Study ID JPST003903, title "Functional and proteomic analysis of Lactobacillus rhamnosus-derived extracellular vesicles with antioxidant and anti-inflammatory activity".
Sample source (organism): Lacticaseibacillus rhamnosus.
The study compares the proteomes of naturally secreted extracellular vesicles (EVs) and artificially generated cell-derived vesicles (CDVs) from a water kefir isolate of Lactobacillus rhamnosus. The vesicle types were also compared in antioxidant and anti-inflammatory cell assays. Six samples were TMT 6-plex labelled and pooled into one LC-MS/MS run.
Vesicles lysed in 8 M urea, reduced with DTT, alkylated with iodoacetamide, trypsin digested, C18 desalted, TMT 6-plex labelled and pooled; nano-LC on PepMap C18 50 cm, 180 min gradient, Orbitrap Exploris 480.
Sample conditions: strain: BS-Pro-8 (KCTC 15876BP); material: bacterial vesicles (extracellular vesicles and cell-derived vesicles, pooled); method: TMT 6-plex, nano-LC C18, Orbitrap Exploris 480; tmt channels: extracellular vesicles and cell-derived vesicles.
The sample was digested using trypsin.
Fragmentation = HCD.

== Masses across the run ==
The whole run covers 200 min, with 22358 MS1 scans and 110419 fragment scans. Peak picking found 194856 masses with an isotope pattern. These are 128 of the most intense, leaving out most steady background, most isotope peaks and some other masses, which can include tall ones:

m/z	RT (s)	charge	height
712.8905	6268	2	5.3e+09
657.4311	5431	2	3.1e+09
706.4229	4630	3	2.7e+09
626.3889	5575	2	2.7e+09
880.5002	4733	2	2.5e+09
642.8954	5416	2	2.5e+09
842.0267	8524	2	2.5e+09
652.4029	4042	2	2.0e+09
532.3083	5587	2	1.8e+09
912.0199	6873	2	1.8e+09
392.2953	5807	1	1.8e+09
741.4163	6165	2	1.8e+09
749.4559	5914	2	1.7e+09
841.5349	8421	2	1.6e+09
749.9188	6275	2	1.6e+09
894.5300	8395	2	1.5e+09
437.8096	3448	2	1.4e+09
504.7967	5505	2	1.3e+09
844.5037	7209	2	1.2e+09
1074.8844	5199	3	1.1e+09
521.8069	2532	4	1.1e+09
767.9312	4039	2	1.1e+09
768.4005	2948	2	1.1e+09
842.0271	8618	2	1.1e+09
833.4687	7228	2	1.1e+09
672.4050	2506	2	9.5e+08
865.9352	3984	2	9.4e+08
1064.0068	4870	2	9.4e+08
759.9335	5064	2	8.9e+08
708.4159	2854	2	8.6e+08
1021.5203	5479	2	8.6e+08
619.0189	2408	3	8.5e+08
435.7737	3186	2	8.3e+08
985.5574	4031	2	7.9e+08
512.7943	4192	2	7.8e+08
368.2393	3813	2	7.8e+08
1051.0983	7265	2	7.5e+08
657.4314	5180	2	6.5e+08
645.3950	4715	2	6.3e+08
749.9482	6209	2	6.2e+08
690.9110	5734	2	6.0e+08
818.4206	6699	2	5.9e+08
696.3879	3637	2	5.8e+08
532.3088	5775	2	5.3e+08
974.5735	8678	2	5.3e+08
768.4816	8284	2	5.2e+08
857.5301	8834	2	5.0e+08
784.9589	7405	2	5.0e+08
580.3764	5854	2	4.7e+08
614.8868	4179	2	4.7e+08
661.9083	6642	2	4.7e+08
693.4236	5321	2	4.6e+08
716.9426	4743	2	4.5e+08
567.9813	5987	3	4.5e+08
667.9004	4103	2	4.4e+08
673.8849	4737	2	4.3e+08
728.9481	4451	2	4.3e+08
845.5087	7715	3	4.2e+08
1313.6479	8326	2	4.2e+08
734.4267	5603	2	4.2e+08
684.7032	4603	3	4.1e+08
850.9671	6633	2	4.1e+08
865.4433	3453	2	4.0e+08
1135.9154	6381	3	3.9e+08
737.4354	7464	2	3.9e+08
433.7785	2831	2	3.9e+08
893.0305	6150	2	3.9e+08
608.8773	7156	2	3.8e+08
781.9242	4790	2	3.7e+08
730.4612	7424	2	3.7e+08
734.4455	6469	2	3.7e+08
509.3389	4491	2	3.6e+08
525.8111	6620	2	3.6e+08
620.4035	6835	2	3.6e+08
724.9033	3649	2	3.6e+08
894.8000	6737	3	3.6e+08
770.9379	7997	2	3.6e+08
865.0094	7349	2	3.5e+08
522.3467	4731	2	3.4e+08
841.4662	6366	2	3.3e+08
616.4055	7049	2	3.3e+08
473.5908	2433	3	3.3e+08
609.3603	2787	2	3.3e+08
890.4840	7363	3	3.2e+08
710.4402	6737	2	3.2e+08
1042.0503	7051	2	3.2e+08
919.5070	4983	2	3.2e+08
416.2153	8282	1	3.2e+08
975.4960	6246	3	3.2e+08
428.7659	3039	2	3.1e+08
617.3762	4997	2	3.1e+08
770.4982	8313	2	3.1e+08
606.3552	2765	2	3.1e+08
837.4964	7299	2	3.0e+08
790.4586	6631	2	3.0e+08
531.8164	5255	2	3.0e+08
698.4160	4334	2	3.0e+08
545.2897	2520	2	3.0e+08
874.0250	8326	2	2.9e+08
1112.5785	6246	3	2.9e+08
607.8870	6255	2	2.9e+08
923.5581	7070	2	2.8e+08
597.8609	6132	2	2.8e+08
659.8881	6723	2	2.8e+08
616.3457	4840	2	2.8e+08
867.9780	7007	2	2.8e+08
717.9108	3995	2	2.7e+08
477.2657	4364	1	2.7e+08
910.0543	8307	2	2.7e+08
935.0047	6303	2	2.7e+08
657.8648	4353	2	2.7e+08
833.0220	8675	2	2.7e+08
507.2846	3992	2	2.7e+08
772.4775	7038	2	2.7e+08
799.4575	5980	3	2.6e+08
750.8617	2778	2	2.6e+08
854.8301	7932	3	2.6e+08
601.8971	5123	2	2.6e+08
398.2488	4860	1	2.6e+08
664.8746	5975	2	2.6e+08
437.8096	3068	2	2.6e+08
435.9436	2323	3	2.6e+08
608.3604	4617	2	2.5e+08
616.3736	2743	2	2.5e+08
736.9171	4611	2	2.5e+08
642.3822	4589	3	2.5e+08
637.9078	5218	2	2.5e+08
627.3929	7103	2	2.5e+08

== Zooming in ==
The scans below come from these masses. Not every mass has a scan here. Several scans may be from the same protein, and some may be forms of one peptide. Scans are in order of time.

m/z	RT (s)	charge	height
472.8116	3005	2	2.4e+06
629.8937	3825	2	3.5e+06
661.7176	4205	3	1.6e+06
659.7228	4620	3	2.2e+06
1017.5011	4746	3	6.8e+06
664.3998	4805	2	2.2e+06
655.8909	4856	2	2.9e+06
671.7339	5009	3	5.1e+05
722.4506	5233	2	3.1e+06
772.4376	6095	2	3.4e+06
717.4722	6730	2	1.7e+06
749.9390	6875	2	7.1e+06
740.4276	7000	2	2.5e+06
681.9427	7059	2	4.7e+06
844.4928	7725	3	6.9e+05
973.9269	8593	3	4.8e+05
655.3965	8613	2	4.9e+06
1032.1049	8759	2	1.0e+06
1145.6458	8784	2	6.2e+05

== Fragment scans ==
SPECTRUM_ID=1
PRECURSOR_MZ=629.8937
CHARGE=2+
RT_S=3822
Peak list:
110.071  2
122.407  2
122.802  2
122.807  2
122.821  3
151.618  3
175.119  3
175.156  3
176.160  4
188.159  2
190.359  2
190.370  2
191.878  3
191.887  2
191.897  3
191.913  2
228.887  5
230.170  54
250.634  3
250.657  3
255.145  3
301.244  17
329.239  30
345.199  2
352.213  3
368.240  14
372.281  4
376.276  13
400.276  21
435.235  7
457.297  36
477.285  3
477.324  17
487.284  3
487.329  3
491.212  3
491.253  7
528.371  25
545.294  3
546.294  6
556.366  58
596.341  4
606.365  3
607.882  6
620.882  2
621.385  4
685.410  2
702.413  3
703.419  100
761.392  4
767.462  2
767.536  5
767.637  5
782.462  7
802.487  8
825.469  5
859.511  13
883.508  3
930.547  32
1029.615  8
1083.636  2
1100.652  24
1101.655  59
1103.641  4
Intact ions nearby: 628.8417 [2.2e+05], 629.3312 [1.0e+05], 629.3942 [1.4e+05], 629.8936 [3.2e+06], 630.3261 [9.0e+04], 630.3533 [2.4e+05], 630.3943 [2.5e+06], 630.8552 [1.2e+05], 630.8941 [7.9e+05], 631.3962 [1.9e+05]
Annotated peaks: y1 +K(tmt) 376.28, y2 +T 477.32, y3 +E 606.37, y4 +P 703.42, y4^2 352.21, y5 +V 802.49, y6 +G 859.51, y7 +A 930.55, b1 +(tmt)-V 329.24, b2 +A 400.28, b3 +G 457.30, b4 +V 556.37, b6 +PE 782.46, b7 +T 883.51, y4-H2O 685.41, a1 301.24, a2 372.28, a4 528.37, precursor-H2O^2 620.88, precursor-NH3^2 621.39, cleaved tag 230.17
Shortlist:
1. (tmt)-VAGVPETK(tmt) (confident)
From: Lipid II isoglutaminyl synthase (glutamine-hydrolyzing) subunit MurT (murT, A0AAX0K228)

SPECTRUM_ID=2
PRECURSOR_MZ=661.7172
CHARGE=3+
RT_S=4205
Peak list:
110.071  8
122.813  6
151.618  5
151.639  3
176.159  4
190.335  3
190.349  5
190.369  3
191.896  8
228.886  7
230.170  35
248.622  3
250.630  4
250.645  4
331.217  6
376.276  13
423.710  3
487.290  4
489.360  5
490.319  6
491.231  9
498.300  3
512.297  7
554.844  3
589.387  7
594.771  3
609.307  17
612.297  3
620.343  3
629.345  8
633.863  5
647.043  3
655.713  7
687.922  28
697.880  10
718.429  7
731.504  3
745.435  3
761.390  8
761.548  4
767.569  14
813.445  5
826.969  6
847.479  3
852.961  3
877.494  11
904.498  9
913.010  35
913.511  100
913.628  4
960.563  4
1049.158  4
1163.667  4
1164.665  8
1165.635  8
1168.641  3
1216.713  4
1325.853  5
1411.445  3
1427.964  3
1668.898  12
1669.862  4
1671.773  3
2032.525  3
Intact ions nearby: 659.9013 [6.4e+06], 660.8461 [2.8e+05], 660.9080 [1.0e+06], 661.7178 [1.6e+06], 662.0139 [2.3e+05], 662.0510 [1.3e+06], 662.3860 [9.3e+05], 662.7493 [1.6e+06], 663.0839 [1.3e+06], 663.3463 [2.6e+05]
Annotated peaks: y1 +K(tmt) 376.28, y2 +N 490.32, y3 +V 589.39, y4 +E 718.43, y5 +E 847.48, y6 +I 960.56, y8^2 +GK(tmt) 687.92, y9^2 +D 745.44, y10^2 +Y 826.97, b1 +(tmt)-T 331.22, b3 +YD 609.31, b5^2 +GK(tmt) 512.30, b8^2 +IEE 697.88, precursor-H2O^3 655.71, cleaved tag 230.17
Shortlist:
1. (tmt)-TYDGK(tmt)IEEVNK(tmt) (confident)
From: Phosphate-binding protein (BWR10_06155, A0AAC9LW65)

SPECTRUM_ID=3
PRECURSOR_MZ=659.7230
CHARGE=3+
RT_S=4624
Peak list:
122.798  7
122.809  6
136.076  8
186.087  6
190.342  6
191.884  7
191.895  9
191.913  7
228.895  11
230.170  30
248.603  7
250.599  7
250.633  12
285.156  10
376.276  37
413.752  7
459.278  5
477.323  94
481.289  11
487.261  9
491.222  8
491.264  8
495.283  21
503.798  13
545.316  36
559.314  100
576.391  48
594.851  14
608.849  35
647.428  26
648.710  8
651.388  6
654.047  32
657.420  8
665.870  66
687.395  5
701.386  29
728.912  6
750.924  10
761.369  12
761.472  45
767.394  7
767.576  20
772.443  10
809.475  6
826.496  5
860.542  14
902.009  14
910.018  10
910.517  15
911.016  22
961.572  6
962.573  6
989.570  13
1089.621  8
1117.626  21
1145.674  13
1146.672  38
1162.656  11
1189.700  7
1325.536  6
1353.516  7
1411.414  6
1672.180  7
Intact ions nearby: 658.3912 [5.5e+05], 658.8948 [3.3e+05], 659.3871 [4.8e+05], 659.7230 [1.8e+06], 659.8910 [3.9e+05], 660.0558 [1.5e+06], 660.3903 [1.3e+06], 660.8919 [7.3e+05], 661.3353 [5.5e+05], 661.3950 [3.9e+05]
Annotated peaks: y1 +K(tmt) 376.28, y2 +T 477.32, y3 +V 576.39, y4 +A 647.43, y5 +N 761.47, y6 +V 860.54, b5 826.50, b5^2 413.75, b6 +Y 989.57, b6^2 495.28, b7 +Q 1117.63, b7^2 559.31, b8^2 +V 608.85, b9^2 +N 665.87, b10^2 +A 701.39, b11^2 +V 750.92, b5-NH3 809.48, a6 961.57, a7 1089.62, precursor-NH3^3 654.05, int(NA) 186.09, int(VNA) 285.16, imm. Y 136.08, cleaved tag 230.17, a6 M+1 962.57
Shortlist:
1. (tmt)-RPELTYQVNAVTK(tmt) (confident)
From: Lipid II isoglutaminyl synthase (glutamine-hydrolyzing) subunit MurT (murT, A0AAX0K228)

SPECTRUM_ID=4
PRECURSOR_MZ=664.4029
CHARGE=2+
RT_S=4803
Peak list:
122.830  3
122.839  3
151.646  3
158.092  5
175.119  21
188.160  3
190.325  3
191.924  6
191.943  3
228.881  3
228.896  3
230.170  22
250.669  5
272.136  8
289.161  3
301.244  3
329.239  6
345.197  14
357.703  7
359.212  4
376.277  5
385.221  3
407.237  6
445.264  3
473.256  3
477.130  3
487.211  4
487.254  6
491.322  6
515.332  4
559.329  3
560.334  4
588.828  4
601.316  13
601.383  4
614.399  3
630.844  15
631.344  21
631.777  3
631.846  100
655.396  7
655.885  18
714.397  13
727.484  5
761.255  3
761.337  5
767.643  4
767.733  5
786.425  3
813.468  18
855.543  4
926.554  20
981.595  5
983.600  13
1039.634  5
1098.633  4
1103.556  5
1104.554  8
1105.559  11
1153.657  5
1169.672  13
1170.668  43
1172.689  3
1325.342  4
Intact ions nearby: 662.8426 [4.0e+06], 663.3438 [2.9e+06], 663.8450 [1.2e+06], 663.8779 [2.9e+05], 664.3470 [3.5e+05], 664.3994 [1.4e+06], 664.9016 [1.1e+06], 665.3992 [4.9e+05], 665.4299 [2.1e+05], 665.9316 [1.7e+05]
Annotated peaks: y1 +R 175.12, y2 +N 289.16, y4 +LI 515.33, y5 +V 614.40, y6 +I 727.48, y7 +Q 855.54, y8 +Q 983.60, b1 +(tmt)-D 345.20, b2 +Q 473.26, b3 +Q 601.32, b4 +I 714.40, b5 +V 813.47, b6 +L 926.55, b7 +I 1039.63, y1-NH3 158.09, y2-NH3 272.14, y3-NH3 385.22, a2 445.26, precursor-H2O^2 655.40, precursor-NH3^2 655.89, cleaved tag 230.17
Shortlist:
1. (tmt)-DQQIVLINR (confident)
From: Phosphate-binding protein (BWR10_06155, A0AAC9LW65)

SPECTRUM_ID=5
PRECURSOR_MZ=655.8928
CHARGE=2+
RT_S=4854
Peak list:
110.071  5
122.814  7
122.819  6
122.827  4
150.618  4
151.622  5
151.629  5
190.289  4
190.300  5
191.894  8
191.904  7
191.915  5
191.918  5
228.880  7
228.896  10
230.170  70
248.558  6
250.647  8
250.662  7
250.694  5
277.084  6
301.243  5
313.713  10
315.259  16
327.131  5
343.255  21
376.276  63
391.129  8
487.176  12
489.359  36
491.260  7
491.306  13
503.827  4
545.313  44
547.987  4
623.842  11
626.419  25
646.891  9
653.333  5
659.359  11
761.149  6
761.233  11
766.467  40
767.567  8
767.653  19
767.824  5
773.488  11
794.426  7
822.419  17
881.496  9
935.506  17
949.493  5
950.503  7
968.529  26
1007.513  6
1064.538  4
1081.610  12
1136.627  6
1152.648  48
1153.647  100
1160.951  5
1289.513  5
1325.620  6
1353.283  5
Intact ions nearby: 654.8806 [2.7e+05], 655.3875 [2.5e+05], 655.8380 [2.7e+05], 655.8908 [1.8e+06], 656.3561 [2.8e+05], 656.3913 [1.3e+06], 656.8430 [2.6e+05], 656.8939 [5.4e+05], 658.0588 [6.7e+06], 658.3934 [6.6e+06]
Annotated peaks: y1 +K(tmt) 376.28, y2 +I 489.36, y5 +GGY 766.47, y6 +D 881.50, y7 +S 968.53, b1 +(tmt)-L 343.26, b3 +SD 545.31, b5 +GG 659.36, b6 +Y 822.42, b7 +I 935.51, a1 315.26, a6 794.43, precursor-H2O^2 646.89, cleaved tag 230.17
Shortlist:
1. (tmt)-LSDGGYIK(tmt) (confident)
From: Lipid II isoglutaminyl synthase (glutamine-hydrolyzing) subunit MurT (murT, A0AAX0K228)

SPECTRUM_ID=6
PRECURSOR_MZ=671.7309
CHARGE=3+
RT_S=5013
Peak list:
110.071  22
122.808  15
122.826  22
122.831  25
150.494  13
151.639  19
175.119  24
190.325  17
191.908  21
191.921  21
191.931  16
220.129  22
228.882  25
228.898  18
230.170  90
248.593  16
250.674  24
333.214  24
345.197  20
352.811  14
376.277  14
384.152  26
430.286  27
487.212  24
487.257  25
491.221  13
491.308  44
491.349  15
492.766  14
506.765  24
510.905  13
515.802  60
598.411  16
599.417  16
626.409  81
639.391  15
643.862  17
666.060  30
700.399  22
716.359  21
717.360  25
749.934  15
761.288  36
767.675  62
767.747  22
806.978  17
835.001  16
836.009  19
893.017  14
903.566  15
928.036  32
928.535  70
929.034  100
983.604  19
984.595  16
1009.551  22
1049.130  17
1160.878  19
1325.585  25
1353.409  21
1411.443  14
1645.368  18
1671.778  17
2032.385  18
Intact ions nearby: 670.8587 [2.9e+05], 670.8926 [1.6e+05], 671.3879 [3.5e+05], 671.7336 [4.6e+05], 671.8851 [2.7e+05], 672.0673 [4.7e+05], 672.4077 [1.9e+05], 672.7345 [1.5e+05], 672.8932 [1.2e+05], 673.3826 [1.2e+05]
Annotated peaks: y1 +R 175.12, y8 983.60, y13^2 835.00, b1 +(tmt)-D 345.20, b6^2 515.80, b8^2 +QQ 643.86, b9^2 +I 700.40, b10^2 +V 749.93, precursor-NH3^3 666.06, cleaved tag 230.17
Shortlist:
1. (tmt)-DVGGK(tmt)DQQIVLINR (tentative)
From: Phosphate-binding protein (BWR10_06155, A0AAC9LW65), if the peptide is right

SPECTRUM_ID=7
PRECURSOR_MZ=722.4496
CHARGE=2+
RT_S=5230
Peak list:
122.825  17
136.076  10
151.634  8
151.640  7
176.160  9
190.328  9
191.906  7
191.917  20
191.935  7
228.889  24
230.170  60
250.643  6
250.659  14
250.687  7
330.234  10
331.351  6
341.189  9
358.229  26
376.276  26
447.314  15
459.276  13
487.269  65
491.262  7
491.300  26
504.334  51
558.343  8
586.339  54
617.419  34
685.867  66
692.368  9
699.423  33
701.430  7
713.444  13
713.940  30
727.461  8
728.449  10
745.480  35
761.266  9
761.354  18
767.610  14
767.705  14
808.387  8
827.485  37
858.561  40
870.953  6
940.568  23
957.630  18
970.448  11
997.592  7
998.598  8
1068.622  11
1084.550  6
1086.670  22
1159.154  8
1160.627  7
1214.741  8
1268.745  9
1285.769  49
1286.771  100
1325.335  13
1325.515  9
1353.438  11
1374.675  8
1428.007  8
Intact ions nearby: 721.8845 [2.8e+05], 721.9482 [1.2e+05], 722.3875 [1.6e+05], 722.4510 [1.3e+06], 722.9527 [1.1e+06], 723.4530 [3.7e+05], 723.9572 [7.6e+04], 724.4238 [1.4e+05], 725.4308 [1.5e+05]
Annotated peaks: y1 +K(tmt) 376.28, y2 +A 447.31, y3 +G 504.33, y4 +L 617.42, y5 +Q 745.48, y6 +I 858.56, y7 +V 957.63, y8 +E 1086.67, b1 +(tmt)-Q 358.23, b2 +E 487.27, b3 +V 586.34, b4 +I 699.42, b5 +Q 827.49, b6 +L 940.57, b7 +G 997.59, b8 +A 1068.62, y5-NH3 728.45, a1 330.23, a2 459.28, a3 558.34, precursor-H2O^2 713.44, precursor-NH3^2 713.94, cleaved tag 230.17, b7 M+1 998.60
Shortlist:
1. (tmt)-QEVIQLGAK(tmt) (confident)
From: Lipid II isoglutaminyl synthase (glutamine-hydrolyzing) subunit MurT (murT, A0AAX0K228)

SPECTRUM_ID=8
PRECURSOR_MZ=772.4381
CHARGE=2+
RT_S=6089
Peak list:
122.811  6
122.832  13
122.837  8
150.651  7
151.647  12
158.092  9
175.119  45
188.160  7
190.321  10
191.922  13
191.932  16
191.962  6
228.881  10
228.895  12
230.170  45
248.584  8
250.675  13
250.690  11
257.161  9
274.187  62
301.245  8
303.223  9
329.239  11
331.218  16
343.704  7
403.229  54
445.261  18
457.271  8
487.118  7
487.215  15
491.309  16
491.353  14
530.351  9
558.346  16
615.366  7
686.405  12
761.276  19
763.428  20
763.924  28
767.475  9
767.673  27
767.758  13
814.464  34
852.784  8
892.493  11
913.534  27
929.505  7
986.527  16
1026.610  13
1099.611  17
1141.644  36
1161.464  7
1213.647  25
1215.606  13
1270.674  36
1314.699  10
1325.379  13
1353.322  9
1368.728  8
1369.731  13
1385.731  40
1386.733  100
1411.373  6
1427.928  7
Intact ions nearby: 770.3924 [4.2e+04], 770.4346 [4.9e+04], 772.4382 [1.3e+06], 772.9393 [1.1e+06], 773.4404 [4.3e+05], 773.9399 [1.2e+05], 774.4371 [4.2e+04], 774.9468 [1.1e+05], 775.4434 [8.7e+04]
Annotated peaks: y1 +R 175.12, y2 +V 274.19, y3 +E 403.23, y8 929.51, y9 +G 986.53, y10 +L 1099.61, y11 +N 1213.65, b1 +(tmt)-T 331.22, b2 +N 445.26, b3 +L 558.35, b4 +G 615.37, b5 +A 686.41, b6 +Q 814.46, b7 +V 913.53, b8 +I 1026.61, b9 +D 1141.64, b10 +E 1270.67, y1-NH3 158.09, y2-NH3 257.16, a1 303.22, a3 530.35, precursor-H2O^2 763.43, precursor-NH3^2 763.92, cleaved tag 230.17
Shortlist:
1. (tmt)-TNLGAQVIDEVR (confident)
From: Sporulation initiation inhibitor protein Soj (HWN39_04715, A0A7Y7QEW3)

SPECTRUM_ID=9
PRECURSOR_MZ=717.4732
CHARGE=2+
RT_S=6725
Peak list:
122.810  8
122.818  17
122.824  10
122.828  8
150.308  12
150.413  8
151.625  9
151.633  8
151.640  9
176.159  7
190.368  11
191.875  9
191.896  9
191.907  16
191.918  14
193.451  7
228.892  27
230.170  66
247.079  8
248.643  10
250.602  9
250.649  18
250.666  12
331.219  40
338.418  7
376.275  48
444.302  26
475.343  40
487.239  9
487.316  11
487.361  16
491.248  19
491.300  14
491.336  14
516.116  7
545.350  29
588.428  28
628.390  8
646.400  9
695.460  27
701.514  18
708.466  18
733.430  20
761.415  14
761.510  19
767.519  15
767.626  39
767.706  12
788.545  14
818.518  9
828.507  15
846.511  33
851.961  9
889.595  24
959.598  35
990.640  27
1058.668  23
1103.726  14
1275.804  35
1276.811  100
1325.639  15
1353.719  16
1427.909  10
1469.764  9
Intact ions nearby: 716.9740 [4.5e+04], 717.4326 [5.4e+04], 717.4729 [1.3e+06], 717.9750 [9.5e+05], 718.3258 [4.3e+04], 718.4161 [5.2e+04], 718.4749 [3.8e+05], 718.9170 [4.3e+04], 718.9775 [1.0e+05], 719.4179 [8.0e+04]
Annotated peaks: y1 +K(tmt) 376.28, y2 +V 475.34, y3 +I 588.43, y4 +L 701.51, y5 +S 788.55, y6 +T 889.60, y7 +T 990.64, y8 +L 1103.73, b1 +(tmt)-T 331.22, b2 +L 444.30, b3 +T 545.35, b4 +T 646.40, b5 +S 733.43, b6 +L 846.51, b7 +I 959.60, b8 +V 1058.67, b4-H2O 628.39, b6-H2O 828.51, a6 818.52, precursor-H2O^2 708.47, cleaved tag 230.17
Shortlist:
1. (tmt)-TLTTSLIVK(tmt) (confident)
From: Lipid II isoglutaminyl synthase (glutamine-hydrolyzing) subunit MurT (murT, A0AAX0K228)

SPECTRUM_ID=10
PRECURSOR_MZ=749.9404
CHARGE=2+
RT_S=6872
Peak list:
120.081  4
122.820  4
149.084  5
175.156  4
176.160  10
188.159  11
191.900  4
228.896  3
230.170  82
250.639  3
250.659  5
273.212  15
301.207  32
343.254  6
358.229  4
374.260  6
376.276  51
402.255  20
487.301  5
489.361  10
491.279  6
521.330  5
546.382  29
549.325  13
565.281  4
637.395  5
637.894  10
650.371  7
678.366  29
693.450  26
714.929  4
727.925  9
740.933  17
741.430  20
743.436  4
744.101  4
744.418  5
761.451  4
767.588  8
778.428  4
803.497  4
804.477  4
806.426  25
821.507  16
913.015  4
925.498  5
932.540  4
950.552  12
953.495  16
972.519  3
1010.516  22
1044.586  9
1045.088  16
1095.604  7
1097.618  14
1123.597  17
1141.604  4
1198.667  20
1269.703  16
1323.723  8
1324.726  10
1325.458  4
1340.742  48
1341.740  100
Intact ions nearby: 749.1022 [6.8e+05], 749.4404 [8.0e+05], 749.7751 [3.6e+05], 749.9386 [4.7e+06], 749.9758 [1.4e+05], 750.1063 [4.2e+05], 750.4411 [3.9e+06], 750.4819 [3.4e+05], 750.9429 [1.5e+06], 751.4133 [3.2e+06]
Annotated peaks: y1 +K(tmt) 376.28, y2 +I 489.36, y3 +G 546.38, y4 +F 693.45, y5 +Q 821.51, y6 +E 950.55, y7 +F 1097.62, y8 +T 1198.67, b1 +(tmt)-A 301.21, b2 +T 402.26, b3 +F 549.33, b4 +E 678.37, b5 +Q 806.43, b6 +F 953.50, b7 +G 1010.52, b8 +I 1123.60, y5-NH3 804.48, y6-H2O 932.54, a1 273.21, a2 374.26, a3 521.33, a4 650.37, a5 778.43, a6 925.50, a8 1095.60, precursor-H2O^2 740.93, precursor-NH3^2 741.43, imm. F 120.08, cleaved tag 230.17
Shortlist:
1. (tmt)-ATFEQFGIK(tmt) (confident)
From: Phosphate-binding protein (BWR10_06155, A0AAC9LW65)

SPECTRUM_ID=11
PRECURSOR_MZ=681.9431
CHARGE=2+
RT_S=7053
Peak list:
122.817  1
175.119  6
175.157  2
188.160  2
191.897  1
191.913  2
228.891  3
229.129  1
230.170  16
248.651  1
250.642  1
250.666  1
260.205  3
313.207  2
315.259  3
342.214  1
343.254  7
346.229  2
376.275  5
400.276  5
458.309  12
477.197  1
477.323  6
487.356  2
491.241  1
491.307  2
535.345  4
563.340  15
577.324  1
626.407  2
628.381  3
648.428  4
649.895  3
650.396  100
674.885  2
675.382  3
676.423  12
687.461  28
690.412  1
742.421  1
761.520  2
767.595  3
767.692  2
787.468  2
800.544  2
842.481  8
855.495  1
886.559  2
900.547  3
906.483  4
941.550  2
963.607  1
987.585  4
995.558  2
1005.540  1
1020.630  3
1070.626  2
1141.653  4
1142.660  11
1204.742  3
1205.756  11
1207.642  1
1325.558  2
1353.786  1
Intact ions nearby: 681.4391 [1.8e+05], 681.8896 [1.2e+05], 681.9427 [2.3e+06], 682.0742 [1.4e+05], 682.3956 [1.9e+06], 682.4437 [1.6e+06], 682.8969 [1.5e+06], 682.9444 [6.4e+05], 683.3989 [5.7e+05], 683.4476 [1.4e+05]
Annotated peaks: y1 +K(tmt) 376.28, y2 +T 477.32, y4 +PI 687.46, y5 +I 800.54, y6 +Y 963.61, y7 +G 1020.63, b1 +(tmt)-L 343.25, b2 +G 400.28, b3 +Y 563.34, b4 +I 676.42, b6 +PI 886.56, a1 315.26, a3 535.35, a4 648.43, cleaved tag 230.17
Shortlist:
1. (tmt)-LGYIPITK(tmt) (confident)
From: Phosphate-binding protein (BWR10_06155, A0AAC9LW65)
Apparently also in the isolation window: (tmt)-M(ox)SIITDVLAR [z=2] - y1 175.12, y4 458.31, b3 577.32, y7 787.47, y8 900.55, b6 906.48, y9 987.59

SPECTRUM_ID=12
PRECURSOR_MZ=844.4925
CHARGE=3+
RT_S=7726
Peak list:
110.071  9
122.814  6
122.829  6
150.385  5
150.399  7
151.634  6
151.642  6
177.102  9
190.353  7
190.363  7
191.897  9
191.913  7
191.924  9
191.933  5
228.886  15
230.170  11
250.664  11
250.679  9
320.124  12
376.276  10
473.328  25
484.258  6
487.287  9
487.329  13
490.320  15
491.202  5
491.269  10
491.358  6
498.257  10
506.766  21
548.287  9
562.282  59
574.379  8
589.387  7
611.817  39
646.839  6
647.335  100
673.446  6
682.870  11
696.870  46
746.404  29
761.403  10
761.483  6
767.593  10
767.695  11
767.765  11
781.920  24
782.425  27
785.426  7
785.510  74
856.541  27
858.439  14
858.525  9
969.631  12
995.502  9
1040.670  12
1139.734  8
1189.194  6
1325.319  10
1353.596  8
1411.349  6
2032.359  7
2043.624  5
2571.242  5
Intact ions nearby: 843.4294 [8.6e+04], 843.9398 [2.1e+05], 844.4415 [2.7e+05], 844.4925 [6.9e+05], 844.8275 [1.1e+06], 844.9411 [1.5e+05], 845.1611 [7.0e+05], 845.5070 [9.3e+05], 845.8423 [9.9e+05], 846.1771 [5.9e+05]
Annotated peaks: y1 +K(tmt) 376.28, y2 +N 490.32, y3 +V 589.39, y5 +PV 785.51, y6 +A 856.54, y7 +I 969.63, y8 +A 1040.67, y9 +V 1139.73, b6 858.44, b7 +H 995.50, b7^2 498.26, b8^2 +Q 562.28, b9^2 +V 611.82, b10^2 +A 647.34, b11^2 +V 696.87, b12^2 +V 746.40, b13^2 +A 781.92, imm. H 110.07, cleaved tag 230.17, b13^2 M+1 782.43
Shortlist:
1. (tmt)-ADDLVDHQVAVVAIAPVVNK(tmt) (confident)
From: Phosphate-binding protein (BWR10_06155, A0AAC9LW65)

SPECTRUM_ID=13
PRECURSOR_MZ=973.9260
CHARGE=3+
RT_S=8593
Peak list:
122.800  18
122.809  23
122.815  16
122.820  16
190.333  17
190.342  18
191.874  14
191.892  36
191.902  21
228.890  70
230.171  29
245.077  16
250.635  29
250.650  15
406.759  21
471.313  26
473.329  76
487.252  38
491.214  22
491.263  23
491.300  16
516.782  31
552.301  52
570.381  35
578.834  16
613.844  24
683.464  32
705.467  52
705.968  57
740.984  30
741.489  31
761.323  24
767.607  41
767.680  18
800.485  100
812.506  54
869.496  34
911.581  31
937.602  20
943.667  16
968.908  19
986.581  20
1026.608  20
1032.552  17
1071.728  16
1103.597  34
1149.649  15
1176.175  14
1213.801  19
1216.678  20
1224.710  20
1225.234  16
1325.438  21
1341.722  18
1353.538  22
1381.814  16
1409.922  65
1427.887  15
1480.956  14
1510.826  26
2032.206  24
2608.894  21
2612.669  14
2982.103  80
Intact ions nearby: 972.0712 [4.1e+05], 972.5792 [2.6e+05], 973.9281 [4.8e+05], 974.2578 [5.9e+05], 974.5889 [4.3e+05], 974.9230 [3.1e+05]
Annotated peaks: y2 +PK(tmt) 473.33, y4 +LK(tmt) 943.67, y5 +Q 1071.73, y7 +AA 1213.80, y9 +PV 1409.92, y9^2 705.47, y10 +A 1480.96, y10^2 740.98, y19^2 1225.23, b3 +(tmt)-GIA 471.31, b4 +V 570.38, b5 +L 683.46, b6 +E 812.51, b7 +V 911.58, b8 +D 1026.61, b13 1510.83, cleaved tag 230.17, y9^2 M+1 705.97, y10^2 M+1 741.49
Shortlist:
1. (tmt)-GIAVLEVDEANVAPVAAQLK(tmt)PK(tmt) (confident)
From: Lipid II isoglutaminyl synthase (glutamine-hydrolyzing) subunit MurT (murT, A0AAX0K228)
Apparently also in the isolation window: (tmt)-TNLPDVYAIGDATLVYSVPAQQK(tmt) [z=3] - y5 800.49, b6 869.50, y7 986.58, b7 1032.55, b8 1103.60, y8 1149.65, b9 1216.68

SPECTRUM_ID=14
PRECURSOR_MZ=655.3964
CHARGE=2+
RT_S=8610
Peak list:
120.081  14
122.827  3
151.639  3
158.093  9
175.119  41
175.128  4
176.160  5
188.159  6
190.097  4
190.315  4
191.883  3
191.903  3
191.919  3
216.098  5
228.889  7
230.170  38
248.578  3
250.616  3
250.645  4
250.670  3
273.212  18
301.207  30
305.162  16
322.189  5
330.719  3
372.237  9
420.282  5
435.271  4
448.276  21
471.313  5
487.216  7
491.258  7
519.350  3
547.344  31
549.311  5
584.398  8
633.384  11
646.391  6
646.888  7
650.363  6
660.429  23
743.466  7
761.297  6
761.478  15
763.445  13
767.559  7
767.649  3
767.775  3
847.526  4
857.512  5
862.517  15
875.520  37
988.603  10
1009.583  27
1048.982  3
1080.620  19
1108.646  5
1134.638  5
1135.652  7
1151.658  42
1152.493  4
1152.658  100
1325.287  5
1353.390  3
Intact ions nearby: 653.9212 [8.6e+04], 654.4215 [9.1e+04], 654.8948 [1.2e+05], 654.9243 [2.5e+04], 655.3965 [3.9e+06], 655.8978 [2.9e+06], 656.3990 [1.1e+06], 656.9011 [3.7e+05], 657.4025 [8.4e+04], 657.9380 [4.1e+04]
Annotated peaks: y1 +R 175.12, y2 +F 322.19, y3 +I 435.27, y4 +N 549.31, y5 +T 650.36, y6 +L 763.45, y7 +V 862.52, y8 +F 1009.58, b1 +(tmt)-A 301.21, b2 +F 448.28, b3 +V 547.34, b4 +L 660.43, b5 +T 761.48, b6 +N 875.52, b7 +I 988.60, y1-NH3 158.09, y2-NH3 305.16, b5-H2O 743.47, b6-H2O 857.51, a1 273.21, a2 420.28, a3 519.35, a6 847.53, precursor-H2O^2 646.39, precursor-NH3^2 646.89, int(TN) 216.10, imm. F 120.08, cleaved tag 230.17
Shortlist:
1. (tmt)-AFVLTNIFR (confident)
From: Lipid II isoglutaminyl synthase (glutamine-hydrolyzing) subunit MurT (murT, A0AAX0K228)

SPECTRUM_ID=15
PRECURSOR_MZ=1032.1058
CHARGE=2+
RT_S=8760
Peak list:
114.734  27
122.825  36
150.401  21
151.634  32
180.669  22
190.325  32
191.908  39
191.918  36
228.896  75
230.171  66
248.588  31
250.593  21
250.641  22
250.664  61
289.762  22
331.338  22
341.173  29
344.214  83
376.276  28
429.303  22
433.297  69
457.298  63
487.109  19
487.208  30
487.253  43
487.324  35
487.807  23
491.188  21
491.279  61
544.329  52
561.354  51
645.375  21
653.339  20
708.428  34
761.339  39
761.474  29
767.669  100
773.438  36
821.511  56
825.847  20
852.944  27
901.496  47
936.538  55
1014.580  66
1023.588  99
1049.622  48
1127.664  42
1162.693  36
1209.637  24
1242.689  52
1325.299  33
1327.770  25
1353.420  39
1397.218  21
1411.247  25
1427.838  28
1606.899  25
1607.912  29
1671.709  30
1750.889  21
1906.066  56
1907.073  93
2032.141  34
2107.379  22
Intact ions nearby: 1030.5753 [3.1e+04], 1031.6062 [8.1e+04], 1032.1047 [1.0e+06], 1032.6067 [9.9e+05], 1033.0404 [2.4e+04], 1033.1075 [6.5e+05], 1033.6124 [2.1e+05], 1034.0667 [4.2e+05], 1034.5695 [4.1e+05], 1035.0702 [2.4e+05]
Annotated peaks: y1 +K(tmt) 376.28, y2 +G 433.30, y3 +Q 561.35, y4 +F 708.43, y5 +I 821.51, y6 +D 936.54, y7 +I 1049.62, y12 1606.90, b1 +(tmt)-N 344.21, b2 +I 457.30, b3 +S 544.33, b4 +T 645.38, b5 +Q 773.44, b6 +Q 901.50, b7 +L 1014.58, b8 +I 1127.66, b9 +D 1242.69, a2 429.30, precursor-NH3^2 1023.59, cleaved tag 230.17, y12 M+1 1607.91
Shortlist:
1. (tmt)-NISTQQLIDIFQGK(tmt) (confident)
From: Phosphate-binding protein (BWR10_06155, A0AAC9LW65)

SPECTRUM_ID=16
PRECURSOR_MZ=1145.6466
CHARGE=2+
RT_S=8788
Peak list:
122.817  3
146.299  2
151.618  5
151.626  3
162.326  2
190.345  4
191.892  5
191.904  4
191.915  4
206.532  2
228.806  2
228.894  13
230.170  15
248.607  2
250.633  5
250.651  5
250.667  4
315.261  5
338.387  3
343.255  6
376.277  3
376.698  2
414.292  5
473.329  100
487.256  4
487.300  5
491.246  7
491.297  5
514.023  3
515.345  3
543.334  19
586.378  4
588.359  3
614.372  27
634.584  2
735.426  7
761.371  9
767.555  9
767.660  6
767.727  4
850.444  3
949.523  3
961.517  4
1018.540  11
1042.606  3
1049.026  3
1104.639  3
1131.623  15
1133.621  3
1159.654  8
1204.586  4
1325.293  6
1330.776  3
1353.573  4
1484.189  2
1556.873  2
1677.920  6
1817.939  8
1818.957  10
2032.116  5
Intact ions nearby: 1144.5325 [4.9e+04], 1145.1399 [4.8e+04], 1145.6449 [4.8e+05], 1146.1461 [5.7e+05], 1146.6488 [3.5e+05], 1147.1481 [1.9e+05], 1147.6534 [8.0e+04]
Annotated peaks: y1 +K(tmt) 376.28, y2 +P 473.33, y3 +D 588.36, y4 +F 735.43, y5 +D 850.44, y6 +V 949.52, y8 +PI 1159.65, b1 +(tmt)-L 343.26, b2 +A 414.29, b3 +E 543.33, b4 +A 614.37, b7 +PSY 961.52, b8 +G 1018.54, b9 +L 1131.62, b15 1817.94, a1 315.26, a3 515.35, a4 586.38, cleaved tag 230.17, b15 M+1 1818.96
Shortlist:
1. (tmt)-LAEAPSYGLPIVDFDPK(tmt) (confident)
From: Sporulation initiation inhibitor protein Soj (HWN39_04715, A0A7Y7QEW3)

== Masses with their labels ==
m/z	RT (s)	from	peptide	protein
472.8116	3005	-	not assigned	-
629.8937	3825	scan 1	(tmt)-VAGVPETK(tmt)	murT
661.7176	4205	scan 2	(tmt)-TYDGK(tmt)IEEVNK(tmt)	Phosphate-binding protein (A0AAC9LW65)
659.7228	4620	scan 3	(tmt)-RPELTYQVNAVTK(tmt)	murT
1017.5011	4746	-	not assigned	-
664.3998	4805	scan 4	(tmt)-DQQIVLINR	Phosphate-binding protein (A0AAC9LW65)
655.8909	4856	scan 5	(tmt)-LSDGGYIK(tmt)	murT
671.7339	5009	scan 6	(tmt)-DVGGK(tmt)DQQIVLINR (only a guess)	Phosphate-binding protein (A0AAC9LW65), if the peptide is right
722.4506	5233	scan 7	(tmt)-QEVIQLGAK(tmt)	murT
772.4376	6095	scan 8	(tmt)-TNLGAQVIDEVR	Sporulation initiation inhibitor protein Soj (A0A7Y7QEW3)
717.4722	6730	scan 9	(tmt)-TLTTSLIVK(tmt)	murT
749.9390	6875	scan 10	(tmt)-ATFEQFGIK(tmt)	Phosphate-binding protein (A0AAC9LW65)
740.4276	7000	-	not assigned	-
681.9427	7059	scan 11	(tmt)-LGYIPITK(tmt)	Phosphate-binding protein (A0AAC9LW65)
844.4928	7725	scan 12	(tmt)-ADDLVDHQVAVVAIAPVVNK(tmt)	Phosphate-binding protein (A0AAC9LW65)
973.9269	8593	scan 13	(tmt)-GIAVLEVDEANVAPVAAQLK(tmt)PK(tmt)	murT
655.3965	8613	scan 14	(tmt)-AFVLTNIFR	murT
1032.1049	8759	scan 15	(tmt)-NISTQQLIDIFQGK(tmt)	Phosphate-binding protein (A0AAC9LW65)
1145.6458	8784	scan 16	(tmt)-LAEAPSYGLPIVDFDPK(tmt)	Sporulation initiation inhibitor protein Soj (A0A7Y7QEW3)

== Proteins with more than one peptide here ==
- Scans 1, 3, 5, 7, 9, 13 and 14: 7 peptides of Lipid II isoglutaminyl synthase (glutamine-hydrolyzing) subunit MurT (murT, A0AAX0K228). These scans cover residues 63-71, 108-138, 237-249, 308-316, 395-402 and 440-447 of its 450 residues.
- Scans 2, 4, 10, 11, 12 and 15: 6 peptides of Phosphate-binding protein (BWR10_06155, A0AAC9LW65). These scans cover residues 108-127, 133-146, 157-165, 173-181, 278-285 and 291-301 of its 301 residues. Scan 6 may belong here too.
- Scans 8 and 16: 2 peptides of Sporulation initiation inhibitor protein Soj (HWN39_04715, A0A7Y7QEW3). These scans cover residues 190-201 and 219-235 of its 255 residues.